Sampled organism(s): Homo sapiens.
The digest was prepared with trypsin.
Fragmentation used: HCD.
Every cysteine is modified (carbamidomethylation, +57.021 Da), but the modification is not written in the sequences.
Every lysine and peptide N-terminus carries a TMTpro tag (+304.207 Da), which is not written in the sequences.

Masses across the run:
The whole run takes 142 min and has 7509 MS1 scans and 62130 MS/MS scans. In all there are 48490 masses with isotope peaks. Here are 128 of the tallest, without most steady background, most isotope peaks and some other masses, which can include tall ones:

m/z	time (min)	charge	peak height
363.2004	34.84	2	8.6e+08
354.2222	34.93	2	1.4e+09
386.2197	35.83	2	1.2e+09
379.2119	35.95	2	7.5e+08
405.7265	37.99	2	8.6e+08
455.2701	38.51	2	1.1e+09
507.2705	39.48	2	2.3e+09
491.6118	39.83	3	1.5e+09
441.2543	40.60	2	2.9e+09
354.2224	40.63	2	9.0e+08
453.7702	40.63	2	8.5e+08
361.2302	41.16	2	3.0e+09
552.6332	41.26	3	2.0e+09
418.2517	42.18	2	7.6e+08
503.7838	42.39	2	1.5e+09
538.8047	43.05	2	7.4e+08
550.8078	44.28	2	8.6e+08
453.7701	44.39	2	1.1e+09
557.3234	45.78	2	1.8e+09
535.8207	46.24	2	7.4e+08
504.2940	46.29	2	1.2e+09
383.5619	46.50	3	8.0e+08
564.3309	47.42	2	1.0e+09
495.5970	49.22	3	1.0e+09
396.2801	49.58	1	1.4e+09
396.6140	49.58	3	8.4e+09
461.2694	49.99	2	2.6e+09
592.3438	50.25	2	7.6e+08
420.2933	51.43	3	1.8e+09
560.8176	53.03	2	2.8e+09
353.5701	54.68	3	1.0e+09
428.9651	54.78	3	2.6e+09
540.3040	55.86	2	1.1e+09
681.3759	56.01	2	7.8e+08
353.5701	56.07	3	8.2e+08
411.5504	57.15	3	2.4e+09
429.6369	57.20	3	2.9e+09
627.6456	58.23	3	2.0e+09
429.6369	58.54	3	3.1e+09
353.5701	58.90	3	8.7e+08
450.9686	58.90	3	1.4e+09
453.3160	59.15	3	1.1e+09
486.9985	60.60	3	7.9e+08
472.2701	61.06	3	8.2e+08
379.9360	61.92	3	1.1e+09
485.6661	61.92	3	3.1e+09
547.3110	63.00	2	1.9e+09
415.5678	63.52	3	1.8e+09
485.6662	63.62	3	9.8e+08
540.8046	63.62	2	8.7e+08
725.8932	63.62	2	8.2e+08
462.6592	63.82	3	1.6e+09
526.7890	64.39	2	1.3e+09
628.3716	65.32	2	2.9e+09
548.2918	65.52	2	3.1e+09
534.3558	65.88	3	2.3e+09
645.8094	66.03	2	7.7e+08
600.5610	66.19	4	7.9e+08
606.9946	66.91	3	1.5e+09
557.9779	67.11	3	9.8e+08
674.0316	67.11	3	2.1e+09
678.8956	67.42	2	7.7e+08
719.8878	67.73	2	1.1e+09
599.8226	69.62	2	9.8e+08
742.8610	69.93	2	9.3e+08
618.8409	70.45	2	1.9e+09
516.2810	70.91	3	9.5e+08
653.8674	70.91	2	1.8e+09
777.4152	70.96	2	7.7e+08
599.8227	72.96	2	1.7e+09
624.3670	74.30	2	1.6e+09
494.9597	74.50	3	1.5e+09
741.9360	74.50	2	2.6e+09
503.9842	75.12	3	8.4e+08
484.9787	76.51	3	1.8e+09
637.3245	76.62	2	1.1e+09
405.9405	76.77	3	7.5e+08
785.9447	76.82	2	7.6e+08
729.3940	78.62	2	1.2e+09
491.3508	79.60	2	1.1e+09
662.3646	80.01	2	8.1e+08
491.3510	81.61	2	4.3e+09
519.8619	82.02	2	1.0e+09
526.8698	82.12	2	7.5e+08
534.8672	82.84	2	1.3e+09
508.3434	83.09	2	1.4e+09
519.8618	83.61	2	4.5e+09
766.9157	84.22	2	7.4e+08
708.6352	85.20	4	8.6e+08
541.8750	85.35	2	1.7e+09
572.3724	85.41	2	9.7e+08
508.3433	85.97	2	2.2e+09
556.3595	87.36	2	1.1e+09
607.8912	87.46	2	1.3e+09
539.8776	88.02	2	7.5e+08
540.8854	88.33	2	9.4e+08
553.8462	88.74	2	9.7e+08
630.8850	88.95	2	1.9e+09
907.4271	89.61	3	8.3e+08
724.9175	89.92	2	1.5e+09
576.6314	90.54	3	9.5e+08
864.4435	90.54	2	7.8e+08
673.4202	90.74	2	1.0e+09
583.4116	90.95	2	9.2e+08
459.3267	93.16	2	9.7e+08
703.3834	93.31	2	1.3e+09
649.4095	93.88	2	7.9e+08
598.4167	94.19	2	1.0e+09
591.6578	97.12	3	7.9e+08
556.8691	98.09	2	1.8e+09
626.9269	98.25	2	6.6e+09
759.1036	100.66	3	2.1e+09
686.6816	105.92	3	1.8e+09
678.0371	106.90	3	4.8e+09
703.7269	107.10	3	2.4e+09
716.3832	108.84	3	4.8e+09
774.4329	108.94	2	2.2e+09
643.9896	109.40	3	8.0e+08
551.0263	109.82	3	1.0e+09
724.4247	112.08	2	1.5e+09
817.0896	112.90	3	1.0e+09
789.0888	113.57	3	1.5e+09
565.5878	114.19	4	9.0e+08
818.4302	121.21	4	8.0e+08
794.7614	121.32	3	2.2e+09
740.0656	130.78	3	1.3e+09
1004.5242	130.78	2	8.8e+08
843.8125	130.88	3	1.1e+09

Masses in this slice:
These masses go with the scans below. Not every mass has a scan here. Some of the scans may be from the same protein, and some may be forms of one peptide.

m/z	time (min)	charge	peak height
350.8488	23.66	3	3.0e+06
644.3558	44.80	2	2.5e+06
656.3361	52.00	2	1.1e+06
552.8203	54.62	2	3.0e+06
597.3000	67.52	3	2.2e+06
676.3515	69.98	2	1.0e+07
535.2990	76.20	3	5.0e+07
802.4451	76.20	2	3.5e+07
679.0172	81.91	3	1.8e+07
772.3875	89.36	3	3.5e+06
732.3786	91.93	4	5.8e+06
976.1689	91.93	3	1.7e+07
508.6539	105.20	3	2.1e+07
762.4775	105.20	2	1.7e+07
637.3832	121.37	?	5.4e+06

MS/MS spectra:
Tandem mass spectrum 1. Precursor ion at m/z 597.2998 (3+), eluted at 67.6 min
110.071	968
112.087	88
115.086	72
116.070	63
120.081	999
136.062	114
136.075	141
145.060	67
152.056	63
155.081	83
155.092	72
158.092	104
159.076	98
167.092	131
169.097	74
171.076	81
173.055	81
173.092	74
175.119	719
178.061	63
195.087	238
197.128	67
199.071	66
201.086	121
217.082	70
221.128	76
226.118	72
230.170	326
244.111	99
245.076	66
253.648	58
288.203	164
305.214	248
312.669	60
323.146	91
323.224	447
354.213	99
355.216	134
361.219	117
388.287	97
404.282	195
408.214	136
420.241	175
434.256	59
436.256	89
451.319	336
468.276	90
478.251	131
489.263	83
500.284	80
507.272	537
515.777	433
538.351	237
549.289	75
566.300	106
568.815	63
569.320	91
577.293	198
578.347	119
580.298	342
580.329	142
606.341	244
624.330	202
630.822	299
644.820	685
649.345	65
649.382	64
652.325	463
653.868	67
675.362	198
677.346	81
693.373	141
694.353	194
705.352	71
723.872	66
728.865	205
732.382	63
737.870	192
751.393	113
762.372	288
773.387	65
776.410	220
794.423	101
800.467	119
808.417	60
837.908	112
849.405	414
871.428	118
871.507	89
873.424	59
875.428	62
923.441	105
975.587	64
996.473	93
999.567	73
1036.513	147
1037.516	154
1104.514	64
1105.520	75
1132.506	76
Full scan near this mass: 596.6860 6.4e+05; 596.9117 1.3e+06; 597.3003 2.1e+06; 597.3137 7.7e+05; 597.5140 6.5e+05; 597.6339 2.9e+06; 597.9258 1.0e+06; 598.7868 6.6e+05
Peak annotations:
112.09	imm R-NH3
120.08	imm F
158.09	y1-NH3
175.12	y1
305.21	cleaved tag
361.22	y3
420.24	b1
489.26	b2-H2O
507.27	b2
577.29	y5
578.35	a3
606.34	b3
675.36	b4-H2O
693.37	b4
705.35	y6
762.37	y7
776.41	b5-H2O
794.42	b5
849.41	y8
996.47	y9
Suggested sequence: DSVSTFSGQSESVR
Conf.: 99%
Protein: GATOR2 complex protein WDR24 (WDR24, Q96S15)

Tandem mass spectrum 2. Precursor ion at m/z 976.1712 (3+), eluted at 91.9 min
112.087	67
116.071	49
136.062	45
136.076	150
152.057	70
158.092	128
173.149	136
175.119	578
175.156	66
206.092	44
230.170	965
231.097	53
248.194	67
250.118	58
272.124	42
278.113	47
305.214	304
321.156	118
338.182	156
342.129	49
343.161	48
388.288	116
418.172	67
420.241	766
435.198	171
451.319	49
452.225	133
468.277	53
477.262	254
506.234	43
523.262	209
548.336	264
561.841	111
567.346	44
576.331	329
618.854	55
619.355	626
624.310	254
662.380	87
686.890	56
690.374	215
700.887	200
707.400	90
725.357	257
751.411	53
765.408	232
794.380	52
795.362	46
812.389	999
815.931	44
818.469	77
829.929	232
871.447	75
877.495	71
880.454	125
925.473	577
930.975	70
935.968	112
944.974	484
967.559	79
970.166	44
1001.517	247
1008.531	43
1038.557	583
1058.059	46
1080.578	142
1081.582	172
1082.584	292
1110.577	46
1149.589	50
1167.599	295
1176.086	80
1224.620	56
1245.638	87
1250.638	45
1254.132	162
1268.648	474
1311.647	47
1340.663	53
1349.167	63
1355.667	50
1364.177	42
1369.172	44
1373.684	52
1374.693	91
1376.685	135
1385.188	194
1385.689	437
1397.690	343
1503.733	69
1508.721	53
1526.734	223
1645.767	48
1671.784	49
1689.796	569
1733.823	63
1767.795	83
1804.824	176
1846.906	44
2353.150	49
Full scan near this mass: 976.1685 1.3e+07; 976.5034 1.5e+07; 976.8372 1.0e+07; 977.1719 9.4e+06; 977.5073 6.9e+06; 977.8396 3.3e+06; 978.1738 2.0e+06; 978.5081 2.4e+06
Peak annotations:
112.09	imm R-NH3
136.08	imm Y
158.09	y1-NH3
175.12	y1
231.10	ET internal
250.12	NY-CO internal
278.11	NY internal
305.21	cleaved tag
321.16	y2-NH3
338.18	y2
420.24	b1
435.20	y3-NH3
452.23	y3
477.26	b2
506.23	y4-NH3
523.26	y4
548.34	a3
561.84	b5(2+)
576.33	b3
619.36	b6(2+)
624.31	y5
662.38	a4
690.37	b4
700.89	b7(2+)
725.36	y6
765.41	b8(2+)
794.38	y7-H2O
795.36	y7-NH3
812.39	y7
829.93	b9(2+)
871.45	b10-H2O(2+)
880.45	b10(2+)
925.47	y8
935.97	b11-H2O(2+)
944.97	b11(2+)
970.17	prec-H2O(3+)
1001.52	b12(2+)
1038.56	y9
1058.06	b13(2+)
1149.59	y10-H2O
1167.60	y10
1176.09	y17(2+)
1250.64	y11-H2O
1254.13	y19(2+)
1268.65	y11
1376.69	b19(2+)
1397.69	y12
1508.72	y13-H2O
1526.73	y13
1671.78	y14-H2O
1689.80	y14
1804.82	y15
Suggested sequence: DGVNKDYEETELISTTANYR
Conf.: 99%
Protein: Protein Red (IK, Q13123)

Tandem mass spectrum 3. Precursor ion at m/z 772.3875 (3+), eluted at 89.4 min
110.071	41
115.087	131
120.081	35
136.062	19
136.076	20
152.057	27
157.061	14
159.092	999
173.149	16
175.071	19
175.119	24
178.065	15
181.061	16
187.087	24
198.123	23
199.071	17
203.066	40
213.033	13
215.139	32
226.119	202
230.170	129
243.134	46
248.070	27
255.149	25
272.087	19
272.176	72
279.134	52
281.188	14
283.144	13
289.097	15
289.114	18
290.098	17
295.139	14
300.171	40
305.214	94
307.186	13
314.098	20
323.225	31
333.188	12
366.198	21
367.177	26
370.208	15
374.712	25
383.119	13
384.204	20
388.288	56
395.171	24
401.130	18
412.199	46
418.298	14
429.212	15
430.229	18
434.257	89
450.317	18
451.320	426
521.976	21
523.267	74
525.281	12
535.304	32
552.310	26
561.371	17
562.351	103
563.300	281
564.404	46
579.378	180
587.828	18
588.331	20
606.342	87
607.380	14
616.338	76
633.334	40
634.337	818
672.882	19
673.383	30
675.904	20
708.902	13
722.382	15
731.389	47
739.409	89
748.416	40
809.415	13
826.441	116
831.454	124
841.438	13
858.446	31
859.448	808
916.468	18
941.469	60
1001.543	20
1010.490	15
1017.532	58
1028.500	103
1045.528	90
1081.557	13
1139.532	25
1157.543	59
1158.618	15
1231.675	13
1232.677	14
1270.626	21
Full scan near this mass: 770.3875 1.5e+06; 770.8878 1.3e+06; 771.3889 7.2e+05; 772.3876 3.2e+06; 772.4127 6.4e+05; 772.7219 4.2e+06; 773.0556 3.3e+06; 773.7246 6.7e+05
Peak annotations:
159.09	imm W
175.07	SD-CO internal
198.12	PQ-CO internal
203.07	SD internal
215.14	LE-CO internal
226.12	PQ internal
243.13	LE internal
248.07	SC internal
272.09	SDS-H2O internal
272.18	WL-CO internal
289.10	CQ internal
290.10	SDS internal
300.17	WL internal
305.21	cleaved tag
370.21	y3(2+)
412.20	PQW internal
429.21	WLE internal
434.26	b1
451.32	y1
525.28	PQWL internal
535.30	a2
561.37	y2-H2O
562.35	y2-NH3
563.30	b2
579.38	y2
606.34	a3
634.34	b3
722.38	y3-NH3
731.39	b4
739.41	y3
809.42	y4-NH3
826.44	y4
831.45	a5
841.44	b5-H2O
859.45	b5
941.47	y5
1010.49	y6-H2O
1017.53	a6
1028.50	y6
1045.53	b6
1139.53	y7-H2O
1157.54	y7
1158.62	b7
1270.63	y8
Suggested sequence: EEAPQWLESDSCQK
Conf.: 99%
Protein: WD repeat and FYVE domain-containing protein 1 (WDFY1, Q8IWB7)

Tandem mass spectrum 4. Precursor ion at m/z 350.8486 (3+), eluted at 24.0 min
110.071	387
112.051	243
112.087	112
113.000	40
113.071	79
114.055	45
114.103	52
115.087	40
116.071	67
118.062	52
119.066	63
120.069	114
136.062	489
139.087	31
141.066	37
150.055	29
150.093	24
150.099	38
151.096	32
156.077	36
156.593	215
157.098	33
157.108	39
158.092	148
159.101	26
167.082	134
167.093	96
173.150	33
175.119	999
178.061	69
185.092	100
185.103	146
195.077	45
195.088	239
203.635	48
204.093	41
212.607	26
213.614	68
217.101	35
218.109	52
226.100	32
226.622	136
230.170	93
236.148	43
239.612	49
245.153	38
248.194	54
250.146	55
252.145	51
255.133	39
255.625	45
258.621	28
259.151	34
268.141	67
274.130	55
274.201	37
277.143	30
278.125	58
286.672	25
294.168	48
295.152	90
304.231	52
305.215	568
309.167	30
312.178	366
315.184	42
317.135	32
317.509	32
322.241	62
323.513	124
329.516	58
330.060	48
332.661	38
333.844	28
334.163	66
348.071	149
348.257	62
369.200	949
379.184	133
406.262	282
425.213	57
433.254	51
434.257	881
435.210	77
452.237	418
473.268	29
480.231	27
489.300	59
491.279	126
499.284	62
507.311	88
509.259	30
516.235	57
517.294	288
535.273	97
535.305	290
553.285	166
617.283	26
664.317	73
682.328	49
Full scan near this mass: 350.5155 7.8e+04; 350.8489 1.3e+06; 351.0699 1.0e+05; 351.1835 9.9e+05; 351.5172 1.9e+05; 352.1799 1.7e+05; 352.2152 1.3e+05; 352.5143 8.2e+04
Peak annotations: no ion series assigned
Suggested sequence: unknown

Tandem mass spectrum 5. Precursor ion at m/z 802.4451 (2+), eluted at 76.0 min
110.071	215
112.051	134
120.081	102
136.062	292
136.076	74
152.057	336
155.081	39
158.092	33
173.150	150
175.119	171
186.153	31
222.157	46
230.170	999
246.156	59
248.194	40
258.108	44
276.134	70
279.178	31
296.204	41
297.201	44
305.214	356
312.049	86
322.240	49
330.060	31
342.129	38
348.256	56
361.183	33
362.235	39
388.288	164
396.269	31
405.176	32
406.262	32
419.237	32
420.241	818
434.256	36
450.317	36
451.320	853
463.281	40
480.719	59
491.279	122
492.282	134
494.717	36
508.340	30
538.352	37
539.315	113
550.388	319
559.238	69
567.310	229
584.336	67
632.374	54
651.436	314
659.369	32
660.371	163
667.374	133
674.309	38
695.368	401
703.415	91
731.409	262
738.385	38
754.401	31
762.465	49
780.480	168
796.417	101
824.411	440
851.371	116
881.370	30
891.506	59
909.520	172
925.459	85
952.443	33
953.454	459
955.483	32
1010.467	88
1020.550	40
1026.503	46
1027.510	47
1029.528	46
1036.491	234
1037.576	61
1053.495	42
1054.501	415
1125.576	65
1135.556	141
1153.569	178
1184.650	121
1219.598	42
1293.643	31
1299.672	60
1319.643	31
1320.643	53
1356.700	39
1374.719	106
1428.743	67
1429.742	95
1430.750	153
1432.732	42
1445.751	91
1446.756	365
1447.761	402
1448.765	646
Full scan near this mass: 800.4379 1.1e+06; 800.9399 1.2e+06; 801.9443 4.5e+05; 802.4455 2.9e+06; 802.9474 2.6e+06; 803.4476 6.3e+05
Peak annotations:
120.08	imm F
258.11	QE internal
276.13	FQ internal
305.21	cleaved tag
405.18	FQE internal
420.24	b1
451.32	y1
539.32	a2
550.39	y2
567.31	b2
651.44	y3
667.37	a3
695.37	b3
762.47	y4-H2O
780.48	y4
796.42	a4
824.41	b4
891.51	y5-H2O
909.52	y5
925.46	a5
953.45	b5
1020.55	y6-NH3
1026.50	a6
1027.51	a6+i
1036.49	b6-H2O
1037.58	y6
1054.50	b6
1125.58	a7
1135.56	b7-H2O
1153.57	b7
1184.65	y7
Suggested sequence: DFQEETVK
Conf.: 99%
Protein: La-related protein 1 (LARP1, Q6PKG0)

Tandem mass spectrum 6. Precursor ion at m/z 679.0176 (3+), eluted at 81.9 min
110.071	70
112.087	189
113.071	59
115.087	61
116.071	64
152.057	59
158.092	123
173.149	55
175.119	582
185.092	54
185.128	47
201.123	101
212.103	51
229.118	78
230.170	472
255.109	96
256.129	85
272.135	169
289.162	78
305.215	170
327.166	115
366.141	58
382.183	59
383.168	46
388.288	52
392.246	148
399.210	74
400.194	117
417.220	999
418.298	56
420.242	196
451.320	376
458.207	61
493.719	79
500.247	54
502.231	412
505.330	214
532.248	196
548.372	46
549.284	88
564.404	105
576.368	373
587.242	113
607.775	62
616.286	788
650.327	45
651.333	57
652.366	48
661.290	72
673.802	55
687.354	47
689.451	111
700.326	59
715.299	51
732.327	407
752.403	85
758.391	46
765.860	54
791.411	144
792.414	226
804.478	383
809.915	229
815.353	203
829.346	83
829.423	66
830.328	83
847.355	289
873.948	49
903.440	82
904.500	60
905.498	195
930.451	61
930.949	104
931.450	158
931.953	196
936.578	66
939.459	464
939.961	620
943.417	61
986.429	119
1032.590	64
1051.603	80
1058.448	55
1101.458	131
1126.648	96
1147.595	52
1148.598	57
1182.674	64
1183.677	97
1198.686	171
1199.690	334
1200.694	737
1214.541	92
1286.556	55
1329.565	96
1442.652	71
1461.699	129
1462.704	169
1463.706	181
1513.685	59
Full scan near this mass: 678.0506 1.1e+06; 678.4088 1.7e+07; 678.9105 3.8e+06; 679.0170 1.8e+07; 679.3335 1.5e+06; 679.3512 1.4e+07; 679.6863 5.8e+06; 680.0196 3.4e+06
Peak annotations:
112.09	imm R-NH3
158.09	y1-NH3
175.12	y1
185.13	LA internal
201.12	LD-CO internal
229.12	LD internal
272.14	y2-NH3
289.16	y2
305.22	cleaved tag
392.25	b1
399.21	y3-H2O
400.19	y3-NH3
417.22	y3
493.72	y8-NH3(2+)
500.25	DIDR internal
502.23	y8(2+)
505.33	b2
532.25	y4
548.37	a3
576.37	b3
607.78	y10-NH3(2+)
616.29	y10(2+)
652.37	b9(2+)
661.29	y5
673.80	y11(2+)
689.45	b4
715.30	y6-NH3
732.33	y6
752.40	b11(2+)
765.86	y13(2+)
804.48	b5
809.92	b12(2+)
829.35	y7-H2O
830.33	y7-NH3
847.36	y7
873.95	b13(2+)
986.43	y8-NH3
1032.59	b7
1101.46	y9-NH3
1214.54	y10-NH3
1329.57	y11-NH3
1442.65	y12-NH3
1513.69	y13-NH3
Suggested sequence: SLALDIDRDAEDQNR
Conf.: 99%
Protein: BET1-like protein (BET1L, Q9NYM9)

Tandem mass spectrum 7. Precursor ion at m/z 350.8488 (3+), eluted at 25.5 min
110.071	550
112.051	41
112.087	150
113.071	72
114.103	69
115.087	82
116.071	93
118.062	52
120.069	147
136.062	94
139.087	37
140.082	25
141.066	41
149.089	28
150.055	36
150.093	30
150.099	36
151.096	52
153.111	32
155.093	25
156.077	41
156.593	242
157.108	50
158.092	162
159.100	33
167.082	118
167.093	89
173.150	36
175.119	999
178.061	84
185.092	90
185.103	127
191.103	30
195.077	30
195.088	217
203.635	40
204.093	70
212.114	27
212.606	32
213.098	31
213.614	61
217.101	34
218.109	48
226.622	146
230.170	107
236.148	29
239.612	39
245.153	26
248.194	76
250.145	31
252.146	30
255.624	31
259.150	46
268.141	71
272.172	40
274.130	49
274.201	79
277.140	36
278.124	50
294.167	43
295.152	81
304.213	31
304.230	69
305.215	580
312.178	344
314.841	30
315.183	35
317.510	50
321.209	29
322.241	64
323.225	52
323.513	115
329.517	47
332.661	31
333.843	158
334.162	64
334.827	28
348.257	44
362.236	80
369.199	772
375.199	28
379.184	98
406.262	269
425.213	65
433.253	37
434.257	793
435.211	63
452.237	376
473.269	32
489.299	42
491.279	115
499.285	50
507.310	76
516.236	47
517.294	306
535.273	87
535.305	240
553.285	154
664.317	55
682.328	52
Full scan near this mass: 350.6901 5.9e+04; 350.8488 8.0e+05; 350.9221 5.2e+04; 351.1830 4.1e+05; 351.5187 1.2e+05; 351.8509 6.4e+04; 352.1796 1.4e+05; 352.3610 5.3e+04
Peak annotations: no ion series assigned
Suggested sequence: none found

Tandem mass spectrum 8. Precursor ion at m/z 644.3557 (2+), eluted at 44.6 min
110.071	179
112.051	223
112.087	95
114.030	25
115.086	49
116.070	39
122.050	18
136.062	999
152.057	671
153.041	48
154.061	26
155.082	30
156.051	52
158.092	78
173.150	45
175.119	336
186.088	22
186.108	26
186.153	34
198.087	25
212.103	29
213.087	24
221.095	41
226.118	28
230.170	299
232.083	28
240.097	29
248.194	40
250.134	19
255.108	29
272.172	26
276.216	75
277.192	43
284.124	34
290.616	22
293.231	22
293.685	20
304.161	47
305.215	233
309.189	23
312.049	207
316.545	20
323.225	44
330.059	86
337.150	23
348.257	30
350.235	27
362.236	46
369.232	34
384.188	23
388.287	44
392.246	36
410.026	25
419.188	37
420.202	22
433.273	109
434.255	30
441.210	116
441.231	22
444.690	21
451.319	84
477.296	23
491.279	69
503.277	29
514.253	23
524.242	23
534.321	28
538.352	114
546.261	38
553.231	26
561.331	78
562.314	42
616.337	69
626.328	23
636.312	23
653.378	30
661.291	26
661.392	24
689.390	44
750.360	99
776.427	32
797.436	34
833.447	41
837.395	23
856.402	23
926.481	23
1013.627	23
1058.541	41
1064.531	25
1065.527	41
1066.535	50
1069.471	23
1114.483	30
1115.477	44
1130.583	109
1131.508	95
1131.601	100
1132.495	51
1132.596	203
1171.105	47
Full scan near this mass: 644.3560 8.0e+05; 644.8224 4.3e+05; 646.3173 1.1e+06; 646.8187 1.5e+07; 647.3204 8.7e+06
Peak annotations:
305.22	cleaved tag
362.24	b1
451.32	y1
491.28	b2
538.35	y2
653.38	y3
750.36	b5
797.44	y5
837.40	b6
926.48	y6
Suggested sequence: GEGSDSK
Conf.: 90%
Protein: La-related protein 1 (LARP1, Q6PKG0)

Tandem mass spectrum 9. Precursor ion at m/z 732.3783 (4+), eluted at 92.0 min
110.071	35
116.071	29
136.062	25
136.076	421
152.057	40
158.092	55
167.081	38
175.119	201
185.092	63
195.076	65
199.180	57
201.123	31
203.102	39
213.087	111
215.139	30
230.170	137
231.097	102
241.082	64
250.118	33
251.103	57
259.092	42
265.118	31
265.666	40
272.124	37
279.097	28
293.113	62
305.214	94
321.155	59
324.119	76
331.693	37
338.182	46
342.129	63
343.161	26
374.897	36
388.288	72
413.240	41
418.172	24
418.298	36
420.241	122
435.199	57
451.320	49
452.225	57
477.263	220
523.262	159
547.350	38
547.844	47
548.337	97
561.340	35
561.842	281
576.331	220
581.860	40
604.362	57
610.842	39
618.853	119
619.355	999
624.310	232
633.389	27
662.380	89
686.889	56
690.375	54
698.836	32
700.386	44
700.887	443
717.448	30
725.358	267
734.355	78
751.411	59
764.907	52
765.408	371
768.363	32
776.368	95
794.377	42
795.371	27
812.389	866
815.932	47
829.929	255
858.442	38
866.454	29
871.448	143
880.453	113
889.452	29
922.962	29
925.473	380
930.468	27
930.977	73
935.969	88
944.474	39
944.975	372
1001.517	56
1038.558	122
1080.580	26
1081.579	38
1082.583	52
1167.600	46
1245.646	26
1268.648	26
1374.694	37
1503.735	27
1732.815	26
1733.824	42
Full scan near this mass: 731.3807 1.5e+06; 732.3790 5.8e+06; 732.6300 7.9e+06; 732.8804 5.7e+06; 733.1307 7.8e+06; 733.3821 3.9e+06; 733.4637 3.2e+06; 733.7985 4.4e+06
Same neutral mass as scan 2, at another charge and at about the same time. Shared peaks include scan 2's y4, y5, y6, y7, y8, y9, y10 and y11.
Peak annotations:
136.08	imm Y
158.09	y1-NH3
175.12	y1
185.09	TT-H2O internal
201.12	IS internal
203.10	TT internal
213.09	ET-H2O internal
231.10	ET internal
241.08	EE-H2O internal
251.10	DY-CO internal
259.09	EE internal
265.12	YE-CO internal
279.10	DY internal
293.11	YE internal
305.21	cleaved tag
321.16	y2-NH3
338.18	y2
420.24	b1
435.20	y3-NH3
452.23	y3
477.26	b2
523.26	y4
547.35	NK internal
548.34	a3
561.84	b5(2+)
576.33	b3
610.84	b6-NH3(2+)
619.36	b6(2+)
624.31	y5
662.38	a4
690.38	b4
700.89	b7(2+)
725.36	y6
765.41	b8(2+)
794.38	y7-H2O
795.37	y7-NH3
812.39	y7
829.93	b9(2+)
871.45	b10-H2O(2+)
880.45	b10(2+)
925.47	y8
935.97	b11-H2O(2+)
944.98	b11(2+)
1001.52	b12(2+)
1038.56	y9
1167.60	y10
1268.65	y11
Suggested sequence: DGVNKDYEETELISTTANYR
Conf.: 99%
Protein: Protein Red (IK, Q13123)

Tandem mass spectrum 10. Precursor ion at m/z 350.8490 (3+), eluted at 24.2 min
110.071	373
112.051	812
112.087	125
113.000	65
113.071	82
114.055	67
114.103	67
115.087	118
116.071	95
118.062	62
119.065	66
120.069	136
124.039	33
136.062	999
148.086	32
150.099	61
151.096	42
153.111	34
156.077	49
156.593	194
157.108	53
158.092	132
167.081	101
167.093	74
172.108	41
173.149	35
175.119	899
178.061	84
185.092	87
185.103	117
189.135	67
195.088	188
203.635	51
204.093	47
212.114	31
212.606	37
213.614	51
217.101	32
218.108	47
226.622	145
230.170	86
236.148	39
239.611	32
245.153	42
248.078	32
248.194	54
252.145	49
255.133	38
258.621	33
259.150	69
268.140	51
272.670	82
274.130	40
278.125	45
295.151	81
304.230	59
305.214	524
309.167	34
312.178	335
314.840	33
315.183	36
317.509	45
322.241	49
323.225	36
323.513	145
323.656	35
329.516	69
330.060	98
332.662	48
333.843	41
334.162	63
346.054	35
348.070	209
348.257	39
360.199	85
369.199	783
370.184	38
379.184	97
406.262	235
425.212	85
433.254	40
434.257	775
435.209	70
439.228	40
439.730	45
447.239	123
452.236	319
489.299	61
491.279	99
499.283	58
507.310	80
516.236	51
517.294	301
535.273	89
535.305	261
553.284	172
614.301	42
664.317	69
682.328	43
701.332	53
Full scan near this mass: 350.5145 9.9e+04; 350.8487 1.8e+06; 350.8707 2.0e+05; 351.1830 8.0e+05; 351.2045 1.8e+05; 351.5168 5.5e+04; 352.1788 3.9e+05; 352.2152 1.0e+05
Peak annotations: no ion series assigned
Suggested sequence: no confident match

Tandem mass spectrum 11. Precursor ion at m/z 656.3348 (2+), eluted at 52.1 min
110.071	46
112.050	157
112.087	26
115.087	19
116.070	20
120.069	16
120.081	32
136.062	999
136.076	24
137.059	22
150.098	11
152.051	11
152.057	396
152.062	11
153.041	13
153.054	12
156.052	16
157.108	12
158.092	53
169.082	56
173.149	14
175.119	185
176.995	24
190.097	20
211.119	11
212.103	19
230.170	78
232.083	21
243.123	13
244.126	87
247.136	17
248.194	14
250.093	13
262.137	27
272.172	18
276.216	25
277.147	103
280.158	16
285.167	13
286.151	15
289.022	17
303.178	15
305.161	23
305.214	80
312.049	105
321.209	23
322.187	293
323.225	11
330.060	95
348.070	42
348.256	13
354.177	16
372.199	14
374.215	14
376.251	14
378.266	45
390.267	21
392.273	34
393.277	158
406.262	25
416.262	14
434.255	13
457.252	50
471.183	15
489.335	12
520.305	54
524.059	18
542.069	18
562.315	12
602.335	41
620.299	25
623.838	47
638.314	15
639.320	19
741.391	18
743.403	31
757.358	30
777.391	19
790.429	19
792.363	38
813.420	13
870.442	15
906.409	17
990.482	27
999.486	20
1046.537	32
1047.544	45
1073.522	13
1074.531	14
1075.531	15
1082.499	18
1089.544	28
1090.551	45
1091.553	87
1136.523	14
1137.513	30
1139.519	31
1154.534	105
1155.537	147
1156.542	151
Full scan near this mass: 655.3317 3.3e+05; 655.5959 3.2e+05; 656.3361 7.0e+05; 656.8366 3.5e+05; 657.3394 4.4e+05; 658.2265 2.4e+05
Peak annotations:
112.09	imm R-NH3
120.08	imm F
157.11	y1-H2O
158.09	y1-NH3
175.12	y1
305.16	y2-NH3
305.21	cleaved tag
322.19	y2
378.27	a1
406.26	b1
520.31	b2
792.36	y7
906.41	y8
990.48	b7
Suggested sequence: TNPNSGDFR
Conf.: 95%
Protein: E3 ubiquitin-protein ligase RLIM (RLIM, Q9NVW2)

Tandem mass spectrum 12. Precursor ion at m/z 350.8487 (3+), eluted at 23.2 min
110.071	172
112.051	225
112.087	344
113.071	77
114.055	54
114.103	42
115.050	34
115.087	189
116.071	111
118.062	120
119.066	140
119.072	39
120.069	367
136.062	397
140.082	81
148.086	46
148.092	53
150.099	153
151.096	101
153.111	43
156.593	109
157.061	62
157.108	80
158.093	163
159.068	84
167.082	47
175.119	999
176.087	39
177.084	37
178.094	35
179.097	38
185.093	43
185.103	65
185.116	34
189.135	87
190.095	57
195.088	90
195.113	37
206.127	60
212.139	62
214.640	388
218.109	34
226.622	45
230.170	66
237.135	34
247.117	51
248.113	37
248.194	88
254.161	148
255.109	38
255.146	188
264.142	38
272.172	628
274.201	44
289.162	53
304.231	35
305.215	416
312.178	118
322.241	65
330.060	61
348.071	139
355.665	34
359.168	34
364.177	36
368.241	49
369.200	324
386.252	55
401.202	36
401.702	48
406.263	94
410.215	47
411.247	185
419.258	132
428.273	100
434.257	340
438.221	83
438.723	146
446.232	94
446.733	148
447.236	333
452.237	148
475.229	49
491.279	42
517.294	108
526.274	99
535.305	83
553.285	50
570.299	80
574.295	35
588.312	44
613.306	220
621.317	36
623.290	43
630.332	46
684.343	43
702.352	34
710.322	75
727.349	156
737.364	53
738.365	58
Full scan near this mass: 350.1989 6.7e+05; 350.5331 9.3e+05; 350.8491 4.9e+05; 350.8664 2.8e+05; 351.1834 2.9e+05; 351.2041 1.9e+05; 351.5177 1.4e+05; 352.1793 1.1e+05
Peak annotations:
112.09	imm R-NH3
157.11	y1-H2O
158.09	y1-NH3
175.12	y1
254.16	y2-H2O
255.15	y2-NH3
272.17	y2
305.22	cleaved tag
406.26	a1
434.26	b1
491.28	b2
Suggested sequence: EGGACPR
Conf.: 25%
Other contenders: other, 75%
Protein: Isoform 3 of Protein Niban 3 (NIBAN3, Q86XR2-3) (or a close relative), if the peptide is right

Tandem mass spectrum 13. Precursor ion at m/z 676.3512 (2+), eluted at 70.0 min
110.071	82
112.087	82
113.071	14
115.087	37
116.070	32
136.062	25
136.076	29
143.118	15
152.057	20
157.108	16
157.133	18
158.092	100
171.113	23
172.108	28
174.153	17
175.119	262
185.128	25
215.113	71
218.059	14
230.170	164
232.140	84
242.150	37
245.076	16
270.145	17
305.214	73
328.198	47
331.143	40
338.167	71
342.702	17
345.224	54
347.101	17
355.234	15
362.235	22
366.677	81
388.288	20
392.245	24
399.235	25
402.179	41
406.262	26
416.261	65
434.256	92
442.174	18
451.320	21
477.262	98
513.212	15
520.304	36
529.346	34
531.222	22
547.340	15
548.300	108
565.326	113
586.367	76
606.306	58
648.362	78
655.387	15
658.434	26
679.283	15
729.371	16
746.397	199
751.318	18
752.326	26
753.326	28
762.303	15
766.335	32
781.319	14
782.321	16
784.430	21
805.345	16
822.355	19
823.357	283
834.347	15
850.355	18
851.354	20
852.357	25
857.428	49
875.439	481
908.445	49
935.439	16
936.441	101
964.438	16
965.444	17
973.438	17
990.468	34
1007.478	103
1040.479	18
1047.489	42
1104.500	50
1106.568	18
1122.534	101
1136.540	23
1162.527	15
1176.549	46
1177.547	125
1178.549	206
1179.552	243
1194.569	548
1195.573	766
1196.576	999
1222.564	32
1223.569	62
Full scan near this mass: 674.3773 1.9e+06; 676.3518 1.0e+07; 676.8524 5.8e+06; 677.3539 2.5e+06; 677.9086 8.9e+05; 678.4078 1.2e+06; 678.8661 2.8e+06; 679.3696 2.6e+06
Peak annotations:
112.09	imm R-NH3
157.11	y1-H2O
158.09	y1-NH3
175.12	y1
215.11	y2-NH3
232.14	y2
242.15	GLA internal
305.21	cleaved tag
328.20	y3-NH3
331.14	CGL internal
345.22	y3
347.10	ECG internal
355.23	GLAL internal
362.24	b1
399.24	y4-NH3
402.18	CGLA internal
416.26	y4
477.26	b2
529.35	y5
586.37	y6
606.31	b3
729.37	y7-NH3
746.40	y7
766.34	b4
805.35	b5-H2O
823.36	b5
857.43	y8-H2O
875.44	y8
908.45	a6
936.44	b6
973.44	y9-NH3
990.47	y9
1007.48	b7
Suggested sequence: GDECGLALGR
Conf.: 99%
Protein: Delta-1-pyrroline-5-carboxylate synthase (ALDH18A1, P54886)

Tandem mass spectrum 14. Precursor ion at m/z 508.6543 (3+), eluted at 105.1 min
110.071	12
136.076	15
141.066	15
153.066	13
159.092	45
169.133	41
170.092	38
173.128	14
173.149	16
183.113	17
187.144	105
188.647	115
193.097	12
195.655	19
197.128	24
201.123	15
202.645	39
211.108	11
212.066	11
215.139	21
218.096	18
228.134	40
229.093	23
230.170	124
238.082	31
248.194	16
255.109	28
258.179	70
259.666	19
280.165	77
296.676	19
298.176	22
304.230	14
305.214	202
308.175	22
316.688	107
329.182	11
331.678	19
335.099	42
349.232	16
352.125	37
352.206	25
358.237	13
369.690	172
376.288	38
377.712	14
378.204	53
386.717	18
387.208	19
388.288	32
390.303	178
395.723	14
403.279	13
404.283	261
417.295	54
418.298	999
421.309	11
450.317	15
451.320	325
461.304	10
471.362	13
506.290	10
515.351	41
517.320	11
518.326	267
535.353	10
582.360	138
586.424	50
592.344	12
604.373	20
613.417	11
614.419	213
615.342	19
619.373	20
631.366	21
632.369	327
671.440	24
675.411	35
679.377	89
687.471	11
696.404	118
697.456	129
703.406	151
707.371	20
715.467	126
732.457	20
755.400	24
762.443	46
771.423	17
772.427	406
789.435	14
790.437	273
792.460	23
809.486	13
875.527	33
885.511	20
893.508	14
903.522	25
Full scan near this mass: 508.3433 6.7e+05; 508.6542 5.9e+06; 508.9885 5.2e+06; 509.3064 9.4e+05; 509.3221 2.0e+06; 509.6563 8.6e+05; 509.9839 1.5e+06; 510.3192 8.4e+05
Peak annotations:
280.17	PVT-H2O internal
298.18	PVT internal
305.21	cleaved tag
329.18	TLN internal
390.30	a1
418.30	b1
451.32	y1
515.35	b2
582.36	y2
586.42	a3
614.42	b3
679.38	y3-NH3
687.47	a4
696.40	y3
697.46	b4-H2O
715.47	b4
792.46	y4-NH3
809.49	y4
893.51	y5-NH3
Suggested sequence: IPVTLNMK
Conf.: 99%
Protein: Acyl-protein thioesterase 2 (LYPLA2, O95372)

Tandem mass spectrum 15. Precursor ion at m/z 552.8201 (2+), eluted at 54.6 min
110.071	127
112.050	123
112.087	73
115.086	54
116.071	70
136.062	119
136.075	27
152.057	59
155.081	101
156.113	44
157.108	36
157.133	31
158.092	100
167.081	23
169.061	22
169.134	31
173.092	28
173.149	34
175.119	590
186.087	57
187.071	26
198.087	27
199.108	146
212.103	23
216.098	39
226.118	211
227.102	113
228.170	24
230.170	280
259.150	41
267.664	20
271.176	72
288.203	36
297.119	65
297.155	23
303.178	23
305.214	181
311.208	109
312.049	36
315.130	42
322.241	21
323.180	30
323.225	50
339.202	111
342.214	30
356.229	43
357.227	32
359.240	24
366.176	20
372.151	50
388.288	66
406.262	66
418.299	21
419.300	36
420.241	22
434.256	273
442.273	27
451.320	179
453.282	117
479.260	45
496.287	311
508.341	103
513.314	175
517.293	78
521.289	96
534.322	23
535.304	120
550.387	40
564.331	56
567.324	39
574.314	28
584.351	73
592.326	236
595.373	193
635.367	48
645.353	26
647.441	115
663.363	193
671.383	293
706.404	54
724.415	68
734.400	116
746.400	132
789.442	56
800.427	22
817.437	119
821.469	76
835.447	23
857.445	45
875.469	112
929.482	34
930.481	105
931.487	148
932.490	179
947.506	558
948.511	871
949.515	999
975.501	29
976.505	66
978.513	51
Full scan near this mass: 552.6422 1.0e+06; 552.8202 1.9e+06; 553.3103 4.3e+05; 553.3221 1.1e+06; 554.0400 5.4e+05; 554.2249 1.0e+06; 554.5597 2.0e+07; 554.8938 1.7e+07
Peak annotations:
112.09	imm R-NH3
157.11	y1-H2O
158.09	y1-NH3
175.12	y1
226.12	APG internal
271.18	y2-NH3
288.20	y2
297.16	APGA internal
305.21	cleaved tag
339.20	PGAL internal
342.21	y3-NH3
359.24	y3
406.26	a1
434.26	b1
496.29	y5-NH3
513.31	y5
521.29	b2
564.33	a3
567.32	y6-NH3
574.31	b3-H2O
584.35	y6
592.33	b3
671.38	y7
746.40	b5
789.44	a6
817.44	b6
Suggested sequence: ESAPGALR
Conf.: 99%
Protein: Glutathione hydrolase 7 (GGT7, Q9UJ14)

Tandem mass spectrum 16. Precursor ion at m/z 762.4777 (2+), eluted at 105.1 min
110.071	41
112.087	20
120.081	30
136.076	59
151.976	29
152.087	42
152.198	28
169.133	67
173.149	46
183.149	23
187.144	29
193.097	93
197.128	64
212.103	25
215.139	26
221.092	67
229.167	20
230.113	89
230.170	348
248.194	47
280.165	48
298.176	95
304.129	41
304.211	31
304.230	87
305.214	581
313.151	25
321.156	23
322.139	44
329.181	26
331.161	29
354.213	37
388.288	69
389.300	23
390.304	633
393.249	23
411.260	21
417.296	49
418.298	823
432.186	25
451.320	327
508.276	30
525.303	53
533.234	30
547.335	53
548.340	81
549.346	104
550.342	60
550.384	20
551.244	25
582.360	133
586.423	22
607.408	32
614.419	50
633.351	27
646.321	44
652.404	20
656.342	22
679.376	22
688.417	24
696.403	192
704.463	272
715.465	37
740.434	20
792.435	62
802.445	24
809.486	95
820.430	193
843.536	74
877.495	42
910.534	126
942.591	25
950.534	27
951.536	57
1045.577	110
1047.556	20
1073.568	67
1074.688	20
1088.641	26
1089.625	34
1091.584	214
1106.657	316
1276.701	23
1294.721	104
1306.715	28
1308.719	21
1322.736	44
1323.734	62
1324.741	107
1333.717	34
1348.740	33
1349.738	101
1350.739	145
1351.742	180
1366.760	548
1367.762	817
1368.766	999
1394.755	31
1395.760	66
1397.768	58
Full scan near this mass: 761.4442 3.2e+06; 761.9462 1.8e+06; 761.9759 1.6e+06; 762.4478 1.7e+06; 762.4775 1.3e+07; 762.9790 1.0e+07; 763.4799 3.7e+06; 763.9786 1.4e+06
Same neutral mass as scan 14, in a different charge state and at about the same time. Recurring here: that scan's b1, b3, b4, y1, y2, y3 and y4.
Peak annotations:
280.17	PVT-H2O internal
298.18	PVT internal
305.21	cleaved tag
329.18	TLN internal
390.30	a1
411.26	PVTL internal
418.30	b1
451.32	y1
525.30	PVTLN internal
582.36	y2
586.42	a3
614.42	b3
656.34	PVTLNM internal
679.38	y3-NH3
696.40	y3
715.47	b4
809.49	y4
910.53	y5
942.59	b6
1088.64	y7-H2O
1089.63	y7-NH3
1106.66	y7
Suggested sequence: IPVTLNMK
Conf.: 99%
Protein: Acyl-protein thioesterase 2 (LYPLA2, O95372)

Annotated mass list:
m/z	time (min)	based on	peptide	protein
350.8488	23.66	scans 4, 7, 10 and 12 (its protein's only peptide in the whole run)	EGGACPR (only a guess)	NIBAN3 (or a close relative), if the peptide is right (rests on one peptide)
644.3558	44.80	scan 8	GEGSDSK	LARP1
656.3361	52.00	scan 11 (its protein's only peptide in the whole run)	TNPNSGDFR	RLIM (rests on one peptide)
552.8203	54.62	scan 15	ESAPGALR	GGT7
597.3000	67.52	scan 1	DSVSTFSGQSESVR	WDR24
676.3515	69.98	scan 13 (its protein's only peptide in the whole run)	GDECGLALGR	ALDH18A1 (rests on one peptide)
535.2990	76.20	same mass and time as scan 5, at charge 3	DFQEETVK	LARP1
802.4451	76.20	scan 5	DFQEETVK	LARP1
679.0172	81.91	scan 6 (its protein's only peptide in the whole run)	SLALDIDRDAEDQNR	BET1L (rests on one peptide)
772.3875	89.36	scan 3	EEAPQWLESDSCQK	WDFY1
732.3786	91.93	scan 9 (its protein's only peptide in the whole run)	DGVNKDYEETELISTTANYR	IK (rests on one peptide)
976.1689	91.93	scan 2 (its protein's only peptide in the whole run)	DGVNKDYEETELISTTANYR	IK (rests on one peptide)
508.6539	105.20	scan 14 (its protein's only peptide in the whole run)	IPVTLNMK	LYPLA2 (rests on one peptide)
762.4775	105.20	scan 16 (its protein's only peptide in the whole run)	IPVTLNMK	LYPLA2 (rests on one peptide)
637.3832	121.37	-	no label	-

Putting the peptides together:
- Scans 5 and 8: 2 peptides of La-related protein 1 (LARP1, Q6PKG0). These scans cover residues 212-218 and 973-980 of its 1096 residues.